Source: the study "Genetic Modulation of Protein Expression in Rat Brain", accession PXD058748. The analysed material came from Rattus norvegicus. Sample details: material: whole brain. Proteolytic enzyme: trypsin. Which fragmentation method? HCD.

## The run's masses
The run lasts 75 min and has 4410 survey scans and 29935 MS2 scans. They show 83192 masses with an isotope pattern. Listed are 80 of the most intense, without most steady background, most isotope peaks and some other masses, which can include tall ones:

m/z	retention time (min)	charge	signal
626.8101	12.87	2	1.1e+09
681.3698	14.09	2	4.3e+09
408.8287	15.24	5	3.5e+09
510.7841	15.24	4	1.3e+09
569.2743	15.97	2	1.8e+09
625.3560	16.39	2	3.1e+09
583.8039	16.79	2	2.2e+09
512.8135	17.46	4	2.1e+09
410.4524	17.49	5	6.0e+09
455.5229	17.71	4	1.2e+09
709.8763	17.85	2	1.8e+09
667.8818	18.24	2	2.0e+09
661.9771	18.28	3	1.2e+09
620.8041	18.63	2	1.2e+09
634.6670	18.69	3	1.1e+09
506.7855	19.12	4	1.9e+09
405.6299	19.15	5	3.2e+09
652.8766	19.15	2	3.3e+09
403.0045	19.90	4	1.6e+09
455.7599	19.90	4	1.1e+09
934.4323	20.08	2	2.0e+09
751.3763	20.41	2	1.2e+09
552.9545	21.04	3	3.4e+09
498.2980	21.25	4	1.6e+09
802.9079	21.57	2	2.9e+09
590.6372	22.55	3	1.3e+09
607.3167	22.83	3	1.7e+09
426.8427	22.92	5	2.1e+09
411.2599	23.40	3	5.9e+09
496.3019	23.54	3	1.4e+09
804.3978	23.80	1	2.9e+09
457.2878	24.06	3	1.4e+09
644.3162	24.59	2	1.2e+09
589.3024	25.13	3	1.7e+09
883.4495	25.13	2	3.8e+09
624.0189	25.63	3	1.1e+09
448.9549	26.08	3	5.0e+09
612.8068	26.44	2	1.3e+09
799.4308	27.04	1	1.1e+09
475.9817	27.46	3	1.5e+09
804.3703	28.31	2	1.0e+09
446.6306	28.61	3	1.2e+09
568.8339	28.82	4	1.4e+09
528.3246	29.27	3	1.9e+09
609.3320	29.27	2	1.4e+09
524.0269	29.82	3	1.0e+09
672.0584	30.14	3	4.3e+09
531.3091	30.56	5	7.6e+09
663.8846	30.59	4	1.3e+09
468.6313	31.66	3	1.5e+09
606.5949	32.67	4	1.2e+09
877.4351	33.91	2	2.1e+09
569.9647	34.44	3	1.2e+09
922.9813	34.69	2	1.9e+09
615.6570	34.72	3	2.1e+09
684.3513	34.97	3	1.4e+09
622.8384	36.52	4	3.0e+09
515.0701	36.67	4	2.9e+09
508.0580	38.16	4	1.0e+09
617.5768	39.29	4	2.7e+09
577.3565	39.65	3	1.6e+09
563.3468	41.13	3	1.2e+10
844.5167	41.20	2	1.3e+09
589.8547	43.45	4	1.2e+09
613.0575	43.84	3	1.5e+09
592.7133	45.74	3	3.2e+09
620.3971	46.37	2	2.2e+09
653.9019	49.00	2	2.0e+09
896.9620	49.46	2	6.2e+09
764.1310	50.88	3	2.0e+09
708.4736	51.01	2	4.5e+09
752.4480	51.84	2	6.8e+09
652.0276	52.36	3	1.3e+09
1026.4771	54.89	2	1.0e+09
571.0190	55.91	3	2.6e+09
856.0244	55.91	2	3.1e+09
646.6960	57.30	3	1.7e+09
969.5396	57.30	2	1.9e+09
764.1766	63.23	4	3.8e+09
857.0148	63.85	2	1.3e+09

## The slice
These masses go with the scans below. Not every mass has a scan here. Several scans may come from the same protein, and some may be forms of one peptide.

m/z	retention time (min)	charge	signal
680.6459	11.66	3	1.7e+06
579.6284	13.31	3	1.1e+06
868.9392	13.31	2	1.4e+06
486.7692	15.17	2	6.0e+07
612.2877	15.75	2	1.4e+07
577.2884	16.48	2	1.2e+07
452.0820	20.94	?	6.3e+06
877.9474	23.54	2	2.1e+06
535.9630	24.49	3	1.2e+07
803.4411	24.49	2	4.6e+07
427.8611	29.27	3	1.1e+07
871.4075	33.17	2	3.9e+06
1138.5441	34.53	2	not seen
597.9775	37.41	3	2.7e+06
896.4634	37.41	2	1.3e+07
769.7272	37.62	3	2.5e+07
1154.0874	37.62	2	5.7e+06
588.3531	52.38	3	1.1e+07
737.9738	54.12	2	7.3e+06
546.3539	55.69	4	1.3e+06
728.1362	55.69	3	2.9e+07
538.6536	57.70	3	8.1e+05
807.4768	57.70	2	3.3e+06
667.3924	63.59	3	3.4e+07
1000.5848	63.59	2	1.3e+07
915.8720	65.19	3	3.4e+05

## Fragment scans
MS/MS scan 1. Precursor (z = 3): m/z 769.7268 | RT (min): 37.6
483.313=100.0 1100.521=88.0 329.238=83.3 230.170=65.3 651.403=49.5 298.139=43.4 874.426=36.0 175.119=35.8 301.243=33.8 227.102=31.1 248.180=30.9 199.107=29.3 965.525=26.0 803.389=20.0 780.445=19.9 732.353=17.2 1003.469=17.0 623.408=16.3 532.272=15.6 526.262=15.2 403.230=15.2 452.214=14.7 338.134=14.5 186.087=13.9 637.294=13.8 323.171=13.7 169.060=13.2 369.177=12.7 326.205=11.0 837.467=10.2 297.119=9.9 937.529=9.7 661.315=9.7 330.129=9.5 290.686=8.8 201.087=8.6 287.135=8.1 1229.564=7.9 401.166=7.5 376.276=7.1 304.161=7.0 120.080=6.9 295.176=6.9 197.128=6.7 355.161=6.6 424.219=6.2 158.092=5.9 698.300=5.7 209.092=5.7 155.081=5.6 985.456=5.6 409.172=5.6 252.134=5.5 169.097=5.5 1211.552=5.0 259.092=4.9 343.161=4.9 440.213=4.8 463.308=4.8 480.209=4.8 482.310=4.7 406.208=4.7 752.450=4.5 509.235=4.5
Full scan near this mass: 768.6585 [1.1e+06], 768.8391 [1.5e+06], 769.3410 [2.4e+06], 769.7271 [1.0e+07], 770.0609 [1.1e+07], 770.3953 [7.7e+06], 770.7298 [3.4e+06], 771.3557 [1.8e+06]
Best match: [TMT6plex]-VPGPAEGQLEPEAAAEEVER [almost certain]
Source protein: RCG47487, isoform CRA_a (rCG_47487, A6I063)
Fragment matches: 175.119 y_1, 304.161 y_2, 403.230 y_3, 532.272 y_4, 661.315 y_5, 732.353 y_6, 803.389 y_7, 874.426 y_8, 1003.469 y_9, 1100.521 y_10, 1229.564 y_11, 329.238 b_1, 483.313 b_3, 651.403 b_5, 780.445 b_6, 837.467 b_7, 965.525 b_8, 158.092 y_1-NH3, 287.135 y_2-NH3, 985.456 y_9-H2O, 1211.552 y_11-H2O, 301.243 a_1, 623.408 a_5, 752.450 a_6, 937.529 a_8, 155.081 internal PG, 169.097 internal PA, 186.087 internal GQ, 199.107 internal EP-CO, 201.087 internal AE, 209.092 internal EP-H2O, 227.102 internal EP, 252.134 internal PGP, 259.092 internal EE, 298.139 internal PAE, 323.171 internal PGPA, 330.129 internal AEE, 343.161 internal EAAA, 355.161 internal GPAE, 369.177 internal PEAA, 401.166 internal AAEE, 440.213 internal PEAAA, 452.214 internal PGPAE, 509.235 internal PGPAEG, 230.170 intact tag

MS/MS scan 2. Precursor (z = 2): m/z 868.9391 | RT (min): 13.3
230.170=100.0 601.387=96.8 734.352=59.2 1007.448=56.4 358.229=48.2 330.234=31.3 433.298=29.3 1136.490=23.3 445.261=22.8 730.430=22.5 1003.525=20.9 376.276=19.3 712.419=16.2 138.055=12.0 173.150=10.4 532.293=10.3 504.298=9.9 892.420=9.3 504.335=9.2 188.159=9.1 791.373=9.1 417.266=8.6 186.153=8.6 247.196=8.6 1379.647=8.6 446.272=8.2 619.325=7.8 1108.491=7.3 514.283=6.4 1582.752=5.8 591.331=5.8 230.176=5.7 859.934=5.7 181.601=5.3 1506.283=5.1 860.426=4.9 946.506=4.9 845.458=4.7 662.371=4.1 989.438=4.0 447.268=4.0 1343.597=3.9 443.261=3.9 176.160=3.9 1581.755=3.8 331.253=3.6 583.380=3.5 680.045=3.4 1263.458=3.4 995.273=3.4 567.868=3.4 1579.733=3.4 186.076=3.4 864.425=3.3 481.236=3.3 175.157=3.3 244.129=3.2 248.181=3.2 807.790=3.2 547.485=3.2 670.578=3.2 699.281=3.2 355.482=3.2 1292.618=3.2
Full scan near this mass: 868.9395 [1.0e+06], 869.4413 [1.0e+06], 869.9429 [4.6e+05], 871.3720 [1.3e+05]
Best match: [TMT6plex]-QSSSDGTDEPAGK[TMT6plex] [almost certain]
Source protein: ARB2 cotranscriptional regulator A (Arb2a, A0A1W2Q630)
Fragment matches: 376.276 y_1, 433.298 y_2, 504.335 y_3, 601.387 y_4, 730.430 y_5, 845.458 y_6, 946.506 y_7, 1003.525 y_8, 1292.618 y_11, 1379.647 y_12, 358.229 b_1, 445.261 b_2, 532.293 b_3, 619.325 b_4, 734.352 b_5, 791.373 b_6, 892.420 b_7, 1007.448 b_8, 1136.490 b_9, 583.380 y_4-H2O, 712.419 y_5-H2O, 514.283 b_3-H2O, 989.438 b_8-H2O, 1343.597 b_12-H2O, 330.234 a_1, 417.266 a_2, 504.298 a_3, 591.331 a_4, 864.425 a_7, 1108.491 a_9, 859.934 parent-H2O^2, 860.426 parent-NH3^2, 230.170 intact tag

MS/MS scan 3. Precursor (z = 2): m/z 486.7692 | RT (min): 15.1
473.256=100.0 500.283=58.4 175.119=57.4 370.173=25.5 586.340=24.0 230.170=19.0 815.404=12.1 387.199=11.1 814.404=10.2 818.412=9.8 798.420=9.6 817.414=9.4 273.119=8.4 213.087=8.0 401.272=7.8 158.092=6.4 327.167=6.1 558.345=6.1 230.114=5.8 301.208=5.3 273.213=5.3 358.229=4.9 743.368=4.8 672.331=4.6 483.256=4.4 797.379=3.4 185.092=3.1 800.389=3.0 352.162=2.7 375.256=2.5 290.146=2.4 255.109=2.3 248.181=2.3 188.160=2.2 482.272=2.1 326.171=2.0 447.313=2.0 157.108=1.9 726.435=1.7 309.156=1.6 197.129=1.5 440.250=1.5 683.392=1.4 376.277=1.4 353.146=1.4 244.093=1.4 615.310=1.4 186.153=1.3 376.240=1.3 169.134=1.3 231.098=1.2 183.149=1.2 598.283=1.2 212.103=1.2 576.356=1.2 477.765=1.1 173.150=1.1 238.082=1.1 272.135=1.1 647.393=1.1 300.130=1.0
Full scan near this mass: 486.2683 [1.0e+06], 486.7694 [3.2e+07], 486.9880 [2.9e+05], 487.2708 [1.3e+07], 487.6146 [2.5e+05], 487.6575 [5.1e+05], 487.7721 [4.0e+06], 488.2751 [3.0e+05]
Best match: [TMT6plex]-AGDLPDR [almost certain]
Source protein: Sodium- and chloride-dependent GABA transporter 1 (Slc6a1, P23978)
Fragment matches: 175.119 y_1, 290.146 y_2, 387.199 y_3, 500.283 y_4, 615.310 y_5, 672.331 y_6, 301.208 b_1, 358.229 b_2, 473.256 b_3, 586.340 b_4, 683.392 b_5, 798.420 b_6, 157.108 y_1-H2O, 158.092 y_1-NH3, 272.135 y_2-H2O, 273.119 y_2-NH3, 370.173 y_3-NH3, 482.272 y_4-H2O, 483.256 y_4-NH3, 598.283 y_5-NH3, 273.213 a_1, 558.345 a_4, 477.765 parent-H2O^2, 185.092 internal PD-CO, 213.087 internal PD, 326.171 internal DLP, 230.170 intact tag

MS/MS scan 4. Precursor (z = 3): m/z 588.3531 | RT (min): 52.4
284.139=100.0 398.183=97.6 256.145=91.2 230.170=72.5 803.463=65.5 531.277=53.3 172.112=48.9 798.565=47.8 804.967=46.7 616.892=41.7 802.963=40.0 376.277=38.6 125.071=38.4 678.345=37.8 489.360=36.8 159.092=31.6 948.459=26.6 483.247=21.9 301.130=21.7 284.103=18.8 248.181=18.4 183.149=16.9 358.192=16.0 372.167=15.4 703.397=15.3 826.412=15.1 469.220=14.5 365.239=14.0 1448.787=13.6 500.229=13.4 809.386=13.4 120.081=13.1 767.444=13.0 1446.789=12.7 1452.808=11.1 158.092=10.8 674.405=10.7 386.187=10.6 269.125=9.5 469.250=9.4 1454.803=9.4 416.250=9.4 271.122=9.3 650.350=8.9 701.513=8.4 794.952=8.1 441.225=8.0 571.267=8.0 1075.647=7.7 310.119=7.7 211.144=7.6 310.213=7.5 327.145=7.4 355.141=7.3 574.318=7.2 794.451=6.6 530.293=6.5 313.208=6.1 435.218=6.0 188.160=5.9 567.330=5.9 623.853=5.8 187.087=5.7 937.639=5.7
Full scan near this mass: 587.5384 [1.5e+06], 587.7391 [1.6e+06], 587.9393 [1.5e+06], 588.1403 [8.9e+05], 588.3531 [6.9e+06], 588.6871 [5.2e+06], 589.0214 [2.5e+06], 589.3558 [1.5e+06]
Best match: [TMT6plex]-WDFMRPIVLK[TMT6plex] [almost certain]
Source protein: Cullin-5 (Cul5, Q9JJ31)
Fragment matches: 376.277 y_1, 489.360 y_2, 701.513 y_4, 798.565 y_5, 616.892 y_8^2, 674.405 y_9^2, 416.250 b_1, 531.277 b_2, 678.345 b_3, 809.386 b_4, 483.247 b_5^2, 937.639 y_6-NH3, 948.459 b_5-NH3, 650.350 a_3, 310.213 internal PIV, 435.218 internal FMR, 120.081 imm F, 159.092 imm W, 230.170 intact tag

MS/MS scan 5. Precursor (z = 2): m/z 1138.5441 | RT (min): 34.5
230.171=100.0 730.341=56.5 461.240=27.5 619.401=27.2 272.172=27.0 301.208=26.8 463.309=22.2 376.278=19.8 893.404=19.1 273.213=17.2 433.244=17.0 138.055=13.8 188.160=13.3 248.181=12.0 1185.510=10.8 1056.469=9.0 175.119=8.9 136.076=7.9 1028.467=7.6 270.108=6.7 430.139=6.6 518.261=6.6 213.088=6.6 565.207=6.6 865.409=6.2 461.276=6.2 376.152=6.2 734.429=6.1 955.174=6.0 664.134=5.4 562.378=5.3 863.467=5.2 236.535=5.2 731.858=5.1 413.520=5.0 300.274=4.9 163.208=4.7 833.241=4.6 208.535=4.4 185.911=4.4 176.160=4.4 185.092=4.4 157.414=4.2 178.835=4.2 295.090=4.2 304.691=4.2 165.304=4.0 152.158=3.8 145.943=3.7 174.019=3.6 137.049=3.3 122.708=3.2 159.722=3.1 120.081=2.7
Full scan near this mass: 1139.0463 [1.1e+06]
Best match: [TMT6plex]-AC[Carbamidomethyl]GPDYYEVEEDGVSK[TMT6plex] [almost certain]
Source protein: Receptor protein-tyrosine kinase (Egfr, A0ABK0LZB0)
Fragment matches: 376.278 y_1, 463.309 y_2, 562.378 y_3, 619.401 y_4, 734.429 y_5, 863.467 y_6, 301.208 b_1, 461.240 b_2, 518.261 b_3, 730.341 b_5, 893.404 b_6, 1056.469 b_7, 1185.510 b_8, 273.213 a_1, 433.244 a_2, 865.409 a_6, 1028.467 a_7, 185.092 internal PD-CO, 213.088 internal PD, 270.108 internal GPD, 376.152 internal PDY, 430.139 internal C[Carbamidomethyl]GPD, 136.076 imm Y, 230.171 intact tag

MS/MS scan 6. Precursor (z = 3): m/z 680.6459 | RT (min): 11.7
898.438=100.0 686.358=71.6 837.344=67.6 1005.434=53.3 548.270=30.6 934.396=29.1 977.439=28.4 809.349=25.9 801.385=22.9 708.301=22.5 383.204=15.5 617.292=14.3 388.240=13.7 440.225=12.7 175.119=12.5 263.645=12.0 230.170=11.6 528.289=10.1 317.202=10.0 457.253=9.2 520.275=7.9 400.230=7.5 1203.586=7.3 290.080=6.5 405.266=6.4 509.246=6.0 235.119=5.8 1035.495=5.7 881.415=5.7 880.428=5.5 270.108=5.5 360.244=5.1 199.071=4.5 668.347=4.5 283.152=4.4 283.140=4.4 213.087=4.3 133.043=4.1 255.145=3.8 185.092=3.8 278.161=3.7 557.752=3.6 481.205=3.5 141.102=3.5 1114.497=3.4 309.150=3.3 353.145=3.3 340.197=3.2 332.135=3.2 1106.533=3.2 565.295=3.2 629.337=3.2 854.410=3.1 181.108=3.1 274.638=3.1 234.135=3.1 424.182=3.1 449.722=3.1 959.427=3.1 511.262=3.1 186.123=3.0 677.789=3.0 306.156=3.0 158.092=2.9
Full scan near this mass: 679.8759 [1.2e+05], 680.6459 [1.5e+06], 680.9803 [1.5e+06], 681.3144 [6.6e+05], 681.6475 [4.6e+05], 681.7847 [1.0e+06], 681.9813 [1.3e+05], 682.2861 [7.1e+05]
Best match: [TMT6plex]-SAC[Carbamidomethyl]C[Carbamidomethyl]EPAHPDGTAGPGAR [almost certain]
Source protein: Taperin (Tprn, Q5XHX2)
Fragment matches: 175.119 y_1, 400.230 y_4, 457.253 y_5, 528.289 y_6, 629.337 y_7, 686.358 y_8, 801.385 y_9, 898.438 y_10, 449.722 y_10^2, 1035.495 y_11, 1106.533 y_12, 1203.586 y_13, 317.202 b_1, 388.240 b_2, 548.270 b_3, 708.301 b_4, 837.344 b_5, 934.396 b_6, 1005.434 b_7, 677.789 b_10^2, 158.092 y_1-NH3, 383.204 y_4-NH3, 440.225 y_5-NH3, 511.262 y_6-NH3, 668.347 y_8-H2O, 880.428 y_10-H2O, 881.415 y_10-NH3, 509.246 y_11-H2O^2, 360.244 a_2, 520.275 a_3, 809.349 a_5, 977.439 a_7, 185.092 internal PD-CO, 213.087 internal PD, 235.119 internal HP, 270.108 internal PDG, 283.140 internal AGPG, 290.080 internal C[Carbamidomethyl]E, 306.156 internal PAH, 133.043 imm C(cam), 230.170 intact tag

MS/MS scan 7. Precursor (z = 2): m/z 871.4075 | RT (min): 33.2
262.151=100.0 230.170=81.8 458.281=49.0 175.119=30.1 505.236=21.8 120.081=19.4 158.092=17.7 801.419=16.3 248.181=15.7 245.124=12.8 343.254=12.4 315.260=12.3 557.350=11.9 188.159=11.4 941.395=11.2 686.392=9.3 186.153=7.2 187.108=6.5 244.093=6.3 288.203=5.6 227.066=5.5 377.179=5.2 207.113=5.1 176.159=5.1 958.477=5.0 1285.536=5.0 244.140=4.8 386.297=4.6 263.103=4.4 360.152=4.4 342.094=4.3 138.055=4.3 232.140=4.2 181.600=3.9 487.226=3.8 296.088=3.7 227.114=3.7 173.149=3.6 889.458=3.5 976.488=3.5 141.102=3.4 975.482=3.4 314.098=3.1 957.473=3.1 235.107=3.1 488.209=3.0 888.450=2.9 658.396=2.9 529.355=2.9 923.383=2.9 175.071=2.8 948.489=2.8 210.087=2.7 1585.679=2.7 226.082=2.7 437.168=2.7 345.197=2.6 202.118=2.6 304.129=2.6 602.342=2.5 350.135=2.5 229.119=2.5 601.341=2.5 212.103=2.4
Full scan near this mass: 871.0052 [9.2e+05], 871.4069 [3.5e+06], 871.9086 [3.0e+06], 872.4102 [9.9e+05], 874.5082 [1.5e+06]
Best match: [TMT6plex]-LDVEDSSFDQDSR [almost certain]
Source protein: Actin-binding LIM protein 2 (Ablim2, Q6KC51)
Fragment matches: 175.119 y_1, 262.151 y_2, 377.179 y_3, 505.236 y_4, 941.395 y_8, 343.254 b_1, 458.281 b_2, 557.350 b_3, 686.392 b_4, 801.419 b_5, 888.450 b_6, 975.482 b_7, 158.092 y_1-NH3, 244.140 y_2-H2O, 245.124 y_2-NH3, 360.152 y_3-NH3, 487.226 y_4-H2O, 488.209 y_4-NH3, 923.383 y_8-H2O, 957.473 b_7-H2O, 315.260 a_1, 529.355 a_3, 658.396 a_4, 175.071 internal SS, 207.113 internal SF-CO, 229.119 internal VE, 235.107 internal SF, 244.093 internal DQ, 263.103 internal FD, 350.135 internal SFD, 437.168 internal DSSF, 120.081 imm F, 230.170 intact tag, 976.488 b_7 isotope

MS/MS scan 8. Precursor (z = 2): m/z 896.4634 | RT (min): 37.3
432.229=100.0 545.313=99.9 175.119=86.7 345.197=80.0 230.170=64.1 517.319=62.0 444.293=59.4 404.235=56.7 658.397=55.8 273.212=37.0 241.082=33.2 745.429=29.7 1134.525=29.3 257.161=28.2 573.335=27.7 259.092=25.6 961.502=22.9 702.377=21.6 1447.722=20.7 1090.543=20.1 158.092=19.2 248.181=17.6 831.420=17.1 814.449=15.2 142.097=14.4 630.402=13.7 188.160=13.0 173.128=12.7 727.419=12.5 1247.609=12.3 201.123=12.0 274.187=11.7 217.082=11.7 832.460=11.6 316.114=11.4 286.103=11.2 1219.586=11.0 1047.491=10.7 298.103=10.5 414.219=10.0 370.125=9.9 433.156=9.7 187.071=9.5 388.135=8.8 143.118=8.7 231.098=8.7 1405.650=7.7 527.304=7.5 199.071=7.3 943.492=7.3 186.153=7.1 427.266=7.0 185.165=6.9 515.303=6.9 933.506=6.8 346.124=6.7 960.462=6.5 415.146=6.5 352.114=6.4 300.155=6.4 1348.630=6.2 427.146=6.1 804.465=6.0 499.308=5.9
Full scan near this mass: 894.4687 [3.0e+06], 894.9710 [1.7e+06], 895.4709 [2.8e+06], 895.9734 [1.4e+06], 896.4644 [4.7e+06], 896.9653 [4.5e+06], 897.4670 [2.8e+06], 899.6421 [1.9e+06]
Best match: [TMT6plex]-DSLISSEEEEGLVR [almost certain]
Source protein: Metabotropic glutamate receptor 5 (Grm5, P31424)
Fragment matches: 175.119 y_1, 274.187 y_2, 444.293 y_4, 573.335 y_5, 702.377 y_6, 831.420 y_7, 960.462 y_8, 1047.491 y_9, 1134.525 y_10, 1247.609 y_11, 1447.722 y_13, 345.197 b_1, 432.229 b_2, 545.313 b_3, 658.397 b_4, 745.429 b_5, 832.460 b_6, 961.502 b_7, 1090.543 b_8, 1219.586 b_9, 1348.630 b_10, 1405.650 b_11, 158.092 y_1-NH3, 257.161 y_2-NH3, 427.266 y_4-NH3, 414.219 b_2-H2O, 527.304 b_3-H2O, 727.419 b_5-H2O, 814.449 b_6-H2O, 943.492 b_7-H2O, 404.235 a_2, 517.319 a_3, 630.402 a_4, 804.465 a_6, 933.506 a_7, 173.128 internal SL-CO, 187.071 internal EG, 199.071 internal SE-H2O, 201.123 internal SL, 217.082 internal SE, 231.098 internal EE-CO, 241.082 internal EE-H2O, 259.092 internal EE, 298.103 internal EEG-H2O, 300.155 internal EGL, 316.114 internal EEG, 346.124 internal SEE, 370.125 internal EEE-H2O, 388.135 internal EEE, 433.156 internal SSEE, 230.170 intact tag

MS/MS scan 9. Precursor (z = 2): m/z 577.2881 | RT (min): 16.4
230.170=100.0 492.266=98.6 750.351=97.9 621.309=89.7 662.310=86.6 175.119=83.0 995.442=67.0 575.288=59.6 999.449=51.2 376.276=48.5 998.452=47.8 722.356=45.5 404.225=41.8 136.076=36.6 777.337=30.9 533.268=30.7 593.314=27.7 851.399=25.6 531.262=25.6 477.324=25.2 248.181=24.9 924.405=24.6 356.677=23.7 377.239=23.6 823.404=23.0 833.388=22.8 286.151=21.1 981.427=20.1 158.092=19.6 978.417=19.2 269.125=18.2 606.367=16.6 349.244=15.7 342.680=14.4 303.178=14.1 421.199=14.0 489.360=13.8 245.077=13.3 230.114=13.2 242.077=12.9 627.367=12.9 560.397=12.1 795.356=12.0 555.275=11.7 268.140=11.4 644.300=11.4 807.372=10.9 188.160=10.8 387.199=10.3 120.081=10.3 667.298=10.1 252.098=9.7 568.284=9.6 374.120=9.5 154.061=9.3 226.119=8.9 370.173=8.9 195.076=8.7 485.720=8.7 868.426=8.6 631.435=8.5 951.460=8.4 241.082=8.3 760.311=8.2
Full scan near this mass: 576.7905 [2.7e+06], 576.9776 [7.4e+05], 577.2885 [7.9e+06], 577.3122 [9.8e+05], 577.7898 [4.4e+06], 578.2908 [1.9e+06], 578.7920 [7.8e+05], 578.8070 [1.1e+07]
Best match: [TMT6plex]-FDEETQR [almost certain]
Source protein: LIM domain kinase 1 (Limk1, P53669)
Fragment matches: 175.119 y_1, 303.178 y_2, 404.225 y_3, 533.268 y_4, 662.310 y_5, 777.337 y_6, 377.239 b_1, 492.266 b_2, 621.309 b_3, 750.351 b_4, 851.399 b_5, 158.092 y_1-NH3, 286.151 y_2-NH3, 387.199 y_3-NH3, 644.300 y_5-H2O, 760.311 y_6-NH3, 833.388 b_5-H2O, 349.244 a_1, 593.314 a_3, 722.356 a_4, 823.404 a_5, 568.284 parent-H2O^2, 230.114 internal TQ, 245.077 internal DE, 374.120 internal DEE, 120.081 imm F, 230.170 intact tag

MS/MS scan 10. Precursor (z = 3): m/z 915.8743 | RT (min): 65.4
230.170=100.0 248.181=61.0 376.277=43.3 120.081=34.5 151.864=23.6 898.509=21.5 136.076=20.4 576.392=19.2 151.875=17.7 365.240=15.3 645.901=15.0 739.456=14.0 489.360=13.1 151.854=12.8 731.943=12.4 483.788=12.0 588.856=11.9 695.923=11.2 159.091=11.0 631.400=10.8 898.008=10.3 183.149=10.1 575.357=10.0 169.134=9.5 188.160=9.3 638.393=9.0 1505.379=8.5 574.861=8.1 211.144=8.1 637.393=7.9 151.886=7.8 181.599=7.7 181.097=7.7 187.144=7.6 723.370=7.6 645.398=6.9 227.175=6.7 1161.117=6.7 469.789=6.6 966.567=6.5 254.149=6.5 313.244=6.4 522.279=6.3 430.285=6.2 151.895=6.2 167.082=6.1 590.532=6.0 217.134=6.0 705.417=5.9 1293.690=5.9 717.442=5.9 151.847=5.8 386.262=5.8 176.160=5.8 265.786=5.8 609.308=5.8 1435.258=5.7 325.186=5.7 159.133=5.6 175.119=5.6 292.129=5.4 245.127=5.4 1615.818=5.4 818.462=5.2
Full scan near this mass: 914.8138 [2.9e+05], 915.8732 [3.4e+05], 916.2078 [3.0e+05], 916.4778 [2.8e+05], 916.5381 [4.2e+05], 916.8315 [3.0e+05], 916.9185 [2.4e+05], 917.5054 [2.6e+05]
Best match: [TMT6plex]-YESK[TMT6plex]PLLTAFADIVYSLK[TMT6plex] [almost certain]
Source protein: Acyl-CoA (8-3)-desaturase (Fads1, Q920R3)
Fragment matches: 376.277 y_1, 489.360 y_2, 576.392 y_3, 739.456 y_4, 522.279 b_2, 609.308 b_3, 966.567 b_4, 483.788 b_4^2, 588.856 b_6^2, 645.398 b_7^2, 695.923 b_8^2, 898.008 b_12^2, 365.240 a_1, 120.081 imm F, 136.076 imm Y, 230.170 intact tag, 898.509 b_12^2 isotope

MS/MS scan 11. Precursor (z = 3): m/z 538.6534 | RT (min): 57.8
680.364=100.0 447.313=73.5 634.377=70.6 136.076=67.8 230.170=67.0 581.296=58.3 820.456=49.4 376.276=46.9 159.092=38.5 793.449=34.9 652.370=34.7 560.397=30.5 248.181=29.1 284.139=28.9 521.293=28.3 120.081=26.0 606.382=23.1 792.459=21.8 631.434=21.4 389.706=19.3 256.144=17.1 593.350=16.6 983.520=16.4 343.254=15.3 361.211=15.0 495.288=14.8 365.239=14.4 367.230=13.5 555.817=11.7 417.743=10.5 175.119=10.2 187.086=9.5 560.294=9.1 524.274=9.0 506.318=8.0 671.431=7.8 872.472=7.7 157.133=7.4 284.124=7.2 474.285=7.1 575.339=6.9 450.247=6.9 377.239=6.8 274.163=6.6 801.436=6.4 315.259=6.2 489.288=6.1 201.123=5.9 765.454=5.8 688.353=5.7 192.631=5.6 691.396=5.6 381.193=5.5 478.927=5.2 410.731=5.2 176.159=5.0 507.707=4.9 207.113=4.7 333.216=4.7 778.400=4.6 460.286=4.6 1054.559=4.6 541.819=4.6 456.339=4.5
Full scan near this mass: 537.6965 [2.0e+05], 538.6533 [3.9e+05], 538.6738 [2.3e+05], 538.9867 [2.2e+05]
Best match: [TMT6plex]-FSGLWYAIAK[TMT6plex] [almost certain]
Source protein: Retinol-binding protein 4 (Rbp4, P04916)
Fragment matches: 376.276 y_1, 447.313 y_2, 560.397 y_3, 631.434 y_4, 377.239 b_1, 521.293 b_3, 634.377 b_4, 820.456 b_5, 983.520 b_6, 1054.559 b_7, 606.382 a_4, 792.459 a_5, 120.081 imm F, 136.076 imm Y, 159.092 imm W, 230.170 intact tag

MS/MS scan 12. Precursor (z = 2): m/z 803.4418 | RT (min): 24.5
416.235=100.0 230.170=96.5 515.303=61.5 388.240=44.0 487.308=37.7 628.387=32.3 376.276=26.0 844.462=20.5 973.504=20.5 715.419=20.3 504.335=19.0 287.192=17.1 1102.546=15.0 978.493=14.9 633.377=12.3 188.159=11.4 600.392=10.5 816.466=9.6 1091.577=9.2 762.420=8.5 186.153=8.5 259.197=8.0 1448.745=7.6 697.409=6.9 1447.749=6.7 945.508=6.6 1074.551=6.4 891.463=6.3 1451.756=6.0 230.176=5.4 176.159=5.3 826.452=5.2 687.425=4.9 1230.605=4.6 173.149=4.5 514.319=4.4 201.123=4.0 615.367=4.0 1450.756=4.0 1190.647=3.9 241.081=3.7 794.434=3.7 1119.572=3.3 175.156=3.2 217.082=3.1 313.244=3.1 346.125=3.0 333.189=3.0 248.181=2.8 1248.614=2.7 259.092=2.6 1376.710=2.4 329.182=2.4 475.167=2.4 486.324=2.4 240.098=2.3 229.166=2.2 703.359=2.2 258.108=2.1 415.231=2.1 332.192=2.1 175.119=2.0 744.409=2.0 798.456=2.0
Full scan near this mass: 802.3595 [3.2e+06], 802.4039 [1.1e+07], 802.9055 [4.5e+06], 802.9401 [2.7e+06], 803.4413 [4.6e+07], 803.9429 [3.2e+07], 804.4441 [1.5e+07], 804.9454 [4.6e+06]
Best match: [TMT6plex]-GEVLSEEEQK[TMT6plex] [almost certain]
Source protein: Choline/ethanolamine kinase (Chkb, O54783)
Fragment matches: 376.276 y_1, 504.335 y_2, 633.377 y_3, 762.420 y_4, 891.463 y_5, 978.493 y_6, 1091.577 y_7, 1190.647 y_8, 287.192 b_1, 416.235 b_2, 515.303 b_3, 628.387 b_4, 715.419 b_5, 844.462 b_6, 973.504 b_7, 1102.546 b_8, 1230.605 b_9, 486.324 y_2-H2O, 615.367 y_3-H2O, 744.409 y_4-H2O, 1074.551 y_7-NH3, 697.409 b_5-H2O, 826.452 b_6-H2O, 259.197 a_1, 388.240 a_2, 487.308 a_3, 600.392 a_4, 687.425 a_5, 816.466 a_6, 945.508 a_7, 794.434 parent-H2O^2, 201.123 internal LS, 217.082 internal SE, 240.098 internal EQ-H2O, 241.081 internal EE-H2O, 258.108 internal EQ, 259.092 internal EE, 346.125 internal SEE, 475.167 internal SEEE, 230.170 intact tag

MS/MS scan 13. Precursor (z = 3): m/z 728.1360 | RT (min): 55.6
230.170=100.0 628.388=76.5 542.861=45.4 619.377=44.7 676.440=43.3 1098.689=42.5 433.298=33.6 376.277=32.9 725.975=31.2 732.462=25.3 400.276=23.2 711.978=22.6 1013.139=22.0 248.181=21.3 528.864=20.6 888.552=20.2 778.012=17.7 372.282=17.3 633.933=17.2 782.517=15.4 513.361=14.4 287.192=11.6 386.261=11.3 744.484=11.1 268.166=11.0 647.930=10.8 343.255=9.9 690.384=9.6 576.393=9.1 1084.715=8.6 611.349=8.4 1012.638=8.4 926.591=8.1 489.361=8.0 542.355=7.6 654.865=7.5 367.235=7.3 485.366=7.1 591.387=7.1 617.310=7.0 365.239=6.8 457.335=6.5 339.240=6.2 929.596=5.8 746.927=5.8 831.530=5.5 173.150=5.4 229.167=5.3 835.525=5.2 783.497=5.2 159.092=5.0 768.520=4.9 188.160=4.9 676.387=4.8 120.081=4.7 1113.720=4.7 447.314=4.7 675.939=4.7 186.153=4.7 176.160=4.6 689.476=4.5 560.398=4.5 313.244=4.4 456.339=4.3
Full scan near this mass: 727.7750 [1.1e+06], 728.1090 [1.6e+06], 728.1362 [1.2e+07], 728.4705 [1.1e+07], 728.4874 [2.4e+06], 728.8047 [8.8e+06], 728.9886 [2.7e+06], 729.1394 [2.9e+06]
Best match: [TMT6plex]-GLIDVK[TMT6plex]PLGVIWGK[TMT6plex] [almost certain]
Source protein: Ubiquitin-like domain-containing CTD phosphatase 1 (Ublcp1, Q5FWT7)
Fragment matches: 376.277 y_1, 433.298 y_2, 619.377 y_3, 732.462 y_4, 831.530 y_5, 888.552 y_6, 1098.689 y_8, 778.012 y_10^2, 835.525 y_11^2, 287.192 b_1, 400.276 b_2, 513.361 b_3, 628.388 b_4, 1084.715 b_6, 542.861 b_6^2, 591.387 b_7^2, 647.930 b_8^2, 676.440 b_9^2, 725.975 b_10^2, 782.517 b_11^2, 372.282 a_2, 485.366 a_3, 268.166 internal PLG, 367.235 internal PLGV, 457.335 internal VK[TMT6plex], 159.092 imm W, 230.170 intact tag

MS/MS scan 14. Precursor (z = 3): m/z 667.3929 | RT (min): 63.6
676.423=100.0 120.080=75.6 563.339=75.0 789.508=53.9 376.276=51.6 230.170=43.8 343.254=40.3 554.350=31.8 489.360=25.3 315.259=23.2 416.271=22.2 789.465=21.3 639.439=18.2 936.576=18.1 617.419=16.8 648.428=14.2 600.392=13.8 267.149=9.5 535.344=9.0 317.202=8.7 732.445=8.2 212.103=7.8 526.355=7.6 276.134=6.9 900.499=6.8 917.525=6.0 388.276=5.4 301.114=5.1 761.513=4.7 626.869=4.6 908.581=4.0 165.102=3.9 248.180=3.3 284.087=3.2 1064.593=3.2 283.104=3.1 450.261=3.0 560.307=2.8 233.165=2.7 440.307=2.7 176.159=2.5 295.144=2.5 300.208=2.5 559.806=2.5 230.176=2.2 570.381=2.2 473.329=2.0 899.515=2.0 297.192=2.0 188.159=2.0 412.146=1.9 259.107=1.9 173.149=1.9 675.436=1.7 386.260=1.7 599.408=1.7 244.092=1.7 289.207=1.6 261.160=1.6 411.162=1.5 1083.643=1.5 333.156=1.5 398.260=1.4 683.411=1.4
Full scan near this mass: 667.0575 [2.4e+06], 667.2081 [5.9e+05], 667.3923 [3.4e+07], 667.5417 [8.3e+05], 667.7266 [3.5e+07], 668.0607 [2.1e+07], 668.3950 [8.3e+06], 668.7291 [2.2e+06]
Best match: [TMT6plex]-SVFIIFFQGDQLK[TMT6plex] [almost certain]
Source protein: V-type proton ATPase 116 kDa subunit a 1 (Atp6v0a1, P25286)
Fragment matches: 376.276 y_1, 489.360 y_2, 617.419 y_3, 732.445 y_4, 789.465 y_5, 917.525 y_6, 1064.593 y_7, 317.202 b_1, 416.271 b_2, 563.339 b_3, 676.423 b_4, 789.508 b_5, 936.576 b_6, 1083.643 b_7, 599.408 y_3-H2O, 600.392 y_3-NH3, 899.515 y_6-H2O, 900.499 y_6-NH3, 450.261 y_6-H2O^2, 398.260 b_2-H2O, 289.207 a_1, 388.276 a_2, 535.344 a_3, 648.428 a_4, 761.513 a_5, 908.581 a_6, 233.165 internal FI-CO, 244.092 internal DQ, 261.160 internal FI, 267.149 internal FF-CO, 276.134 internal FQ, 295.144 internal FF, 301.114 internal QGD, 333.156 internal FQG, 120.080 imm F, 230.170 intact tag

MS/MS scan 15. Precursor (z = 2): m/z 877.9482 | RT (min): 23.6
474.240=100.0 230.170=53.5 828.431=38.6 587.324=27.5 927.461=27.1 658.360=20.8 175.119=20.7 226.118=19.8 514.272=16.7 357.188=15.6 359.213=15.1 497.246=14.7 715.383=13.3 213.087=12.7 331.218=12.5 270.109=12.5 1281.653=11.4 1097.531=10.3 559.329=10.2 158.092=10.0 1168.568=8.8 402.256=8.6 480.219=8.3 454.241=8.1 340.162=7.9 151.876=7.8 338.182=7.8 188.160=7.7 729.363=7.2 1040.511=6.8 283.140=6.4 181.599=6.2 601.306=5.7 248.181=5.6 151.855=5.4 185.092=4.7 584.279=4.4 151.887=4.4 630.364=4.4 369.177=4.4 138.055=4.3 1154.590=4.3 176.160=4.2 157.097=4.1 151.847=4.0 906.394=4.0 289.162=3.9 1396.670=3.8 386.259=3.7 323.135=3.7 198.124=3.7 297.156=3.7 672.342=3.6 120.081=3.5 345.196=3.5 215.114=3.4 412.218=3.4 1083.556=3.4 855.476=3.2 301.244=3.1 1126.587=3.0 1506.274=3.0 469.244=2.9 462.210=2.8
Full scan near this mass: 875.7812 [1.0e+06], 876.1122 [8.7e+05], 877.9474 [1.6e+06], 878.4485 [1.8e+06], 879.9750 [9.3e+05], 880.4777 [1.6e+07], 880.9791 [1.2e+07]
Best match: [TMT6plex]-EDLAGPDVGASPQGGR [almost certain]
Source protein: Ral GEF with PH domain and SH3 binding motif 2 (Ralgps2, A0A0G2JTI5)
Fragment matches: 175.119 y_1, 289.162 y_3, 514.272 y_5, 601.306 y_6, 672.342 y_7, 729.363 y_8, 828.431 y_9, 1040.511 y_11, 1097.531 y_12, 1168.568 y_13, 1281.653 y_14, 1396.670 y_15, 359.213 b_1, 474.240 b_2, 587.324 b_3, 658.360 b_4, 715.383 b_5, 927.461 b_7, 1083.556 b_9, 1154.590 b_10, 158.092 y_1-NH3, 215.114 y_2-NH3, 497.246 y_5-NH3, 584.279 y_6-NH3, 331.218 a_1, 559.329 a_3, 630.364 a_4, 1126.587 a_10, 157.097 internal VG, 185.092 internal SP, 198.124 internal PQ-CO, 213.087 internal PD, 226.118 internal PQ, 270.109 internal GPD, 283.140 internal PQG, 340.162 internal PQGG, 369.177 internal GPDV, 230.170 intact tag

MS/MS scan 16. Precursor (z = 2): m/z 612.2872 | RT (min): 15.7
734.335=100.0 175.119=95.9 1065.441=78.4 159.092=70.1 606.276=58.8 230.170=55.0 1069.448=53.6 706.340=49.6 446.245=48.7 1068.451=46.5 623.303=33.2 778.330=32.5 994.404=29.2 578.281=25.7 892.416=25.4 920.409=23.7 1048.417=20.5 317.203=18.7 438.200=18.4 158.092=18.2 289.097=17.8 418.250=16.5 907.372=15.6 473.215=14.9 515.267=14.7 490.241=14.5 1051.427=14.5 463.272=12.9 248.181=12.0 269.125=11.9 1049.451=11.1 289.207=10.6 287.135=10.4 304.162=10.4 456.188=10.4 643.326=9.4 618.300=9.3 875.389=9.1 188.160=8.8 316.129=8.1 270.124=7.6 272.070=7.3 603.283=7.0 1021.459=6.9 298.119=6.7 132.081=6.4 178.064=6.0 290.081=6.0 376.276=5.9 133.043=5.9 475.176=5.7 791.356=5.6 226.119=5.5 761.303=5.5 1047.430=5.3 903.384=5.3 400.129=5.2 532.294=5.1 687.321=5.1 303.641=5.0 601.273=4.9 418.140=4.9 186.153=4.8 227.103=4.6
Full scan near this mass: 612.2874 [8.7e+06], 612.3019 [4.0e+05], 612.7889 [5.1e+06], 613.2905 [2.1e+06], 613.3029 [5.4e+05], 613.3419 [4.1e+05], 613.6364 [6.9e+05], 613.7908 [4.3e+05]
Best match: [TMT6plex]-SEC[Carbamidomethyl]QWER [almost certain]
Source protein: Tetratricopeptide repeat protein 7B (Ttc7b, A0A8I6A7F1)
Fragment matches: 175.119 y_1, 304.162 y_2, 490.241 y_3, 618.300 y_4, 778.330 y_5, 907.372 y_6, 317.203 b_1, 446.245 b_2, 606.276 b_3, 734.335 b_4, 920.409 b_5, 1049.451 b_6, 158.092 y_1-NH3, 287.135 y_2-NH3, 473.215 y_3-NH3, 601.273 y_4-NH3, 761.303 y_5-NH3, 903.384 b_5-NH3, 289.207 a_1, 418.250 a_2, 578.281 a_3, 706.340 a_4, 892.416 a_5, 1021.459 a_6, 603.283 parent-H2O^2, 272.070 internal EC[Carbamidomethyl]-H2O, 289.097 internal C[Carbamidomethyl]Q, 290.081 internal EC[Carbamidomethyl], 298.119 internal WE-H2O, 316.129 internal WE, 400.129 internal EC[Carbamidomethyl]Q-H2O, 418.140 internal EC[Carbamidomethyl]Q, 475.176 internal C[Carbamidomethyl]QW, 133.043 imm C(cam), 159.092 imm W, 230.170 intact tag

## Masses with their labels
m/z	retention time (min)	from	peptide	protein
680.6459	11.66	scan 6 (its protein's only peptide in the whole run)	[TMT6plex]-SAC[Carbamidomethyl]C[Carbamidomethyl]EPAHPDGTAGPGAR	Tprn (rests on one peptide)
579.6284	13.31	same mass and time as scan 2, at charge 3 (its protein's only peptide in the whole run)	[TMT6plex]-QSSSDGTDEPAGK[TMT6plex]	Arb2a (rests on one peptide)
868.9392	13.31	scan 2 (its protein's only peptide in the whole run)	[TMT6plex]-QSSSDGTDEPAGK[TMT6plex]	Arb2a (rests on one peptide)
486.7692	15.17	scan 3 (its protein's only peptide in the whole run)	[TMT6plex]-AGDLPDR	Slc6a1 (rests on one peptide)
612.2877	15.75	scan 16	[TMT6plex]-SEC[Carbamidomethyl]QWER	Ttc7b
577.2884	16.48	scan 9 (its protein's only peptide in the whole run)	[TMT6plex]-FDEETQR	Limk1 (rests on one peptide)
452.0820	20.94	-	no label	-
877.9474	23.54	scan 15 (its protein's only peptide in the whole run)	[TMT6plex]-EDLAGPDVGASPQGGR	Ralgps2 (rests on one peptide)
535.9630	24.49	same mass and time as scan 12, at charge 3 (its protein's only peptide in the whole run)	[TMT6plex]-GEVLSEEEQK[TMT6plex]	Chkb (rests on one peptide)
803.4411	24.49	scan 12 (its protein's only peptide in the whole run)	[TMT6plex]-GEVLSEEEQK[TMT6plex]	Chkb (rests on one peptide)
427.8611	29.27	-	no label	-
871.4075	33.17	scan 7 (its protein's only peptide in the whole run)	[TMT6plex]-LDVEDSSFDQDSR	Ablim2 (rests on one peptide)
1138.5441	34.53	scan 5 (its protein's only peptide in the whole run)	[TMT6plex]-AC[Carbamidomethyl]GPDYYEVEEDGVSK[TMT6plex]	Egfr (rests on one peptide)
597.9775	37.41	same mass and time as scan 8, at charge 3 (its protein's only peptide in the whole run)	[TMT6plex]-DSLISSEEEEGLVR	Grm5 (rests on one peptide)
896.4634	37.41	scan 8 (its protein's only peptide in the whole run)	[TMT6plex]-DSLISSEEEEGLVR	Grm5 (rests on one peptide)
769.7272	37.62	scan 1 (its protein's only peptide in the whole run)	[TMT6plex]-VPGPAEGQLEPEAAAEEVER	RCG47487, isoform CRA_a (A6I063) (rests on one peptide)
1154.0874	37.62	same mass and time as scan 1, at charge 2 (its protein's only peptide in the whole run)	[TMT6plex]-VPGPAEGQLEPEAAAEEVER	RCG47487, isoform CRA_a (A6I063) (rests on one peptide)
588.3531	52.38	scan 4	[TMT6plex]-WDFMRPIVLK[TMT6plex]	Cul5
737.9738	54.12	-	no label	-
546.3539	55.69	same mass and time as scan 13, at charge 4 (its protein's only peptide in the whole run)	[TMT6plex]-GLIDVK[TMT6plex]PLGVIWGK[TMT6plex]	Ublcp1 (rests on one peptide)
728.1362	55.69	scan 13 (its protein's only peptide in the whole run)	[TMT6plex]-GLIDVK[TMT6plex]PLGVIWGK[TMT6plex]	Ublcp1 (rests on one peptide)
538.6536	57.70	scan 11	[TMT6plex]-FSGLWYAIAK[TMT6plex]	Rbp4
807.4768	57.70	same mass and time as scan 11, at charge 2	[TMT6plex]-FSGLWYAIAK[TMT6plex]	Rbp4
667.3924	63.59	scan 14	[TMT6plex]-SVFIIFFQGDQLK[TMT6plex]	Atp6v0a1
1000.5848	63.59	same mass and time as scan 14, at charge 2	[TMT6plex]-SVFIIFFQGDQLK[TMT6plex]	Atp6v0a1
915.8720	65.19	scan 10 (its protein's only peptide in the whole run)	[TMT6plex]-YESK[TMT6plex]PLLTAFADIVYSLK[TMT6plex]	Fads1 (rests on one peptide)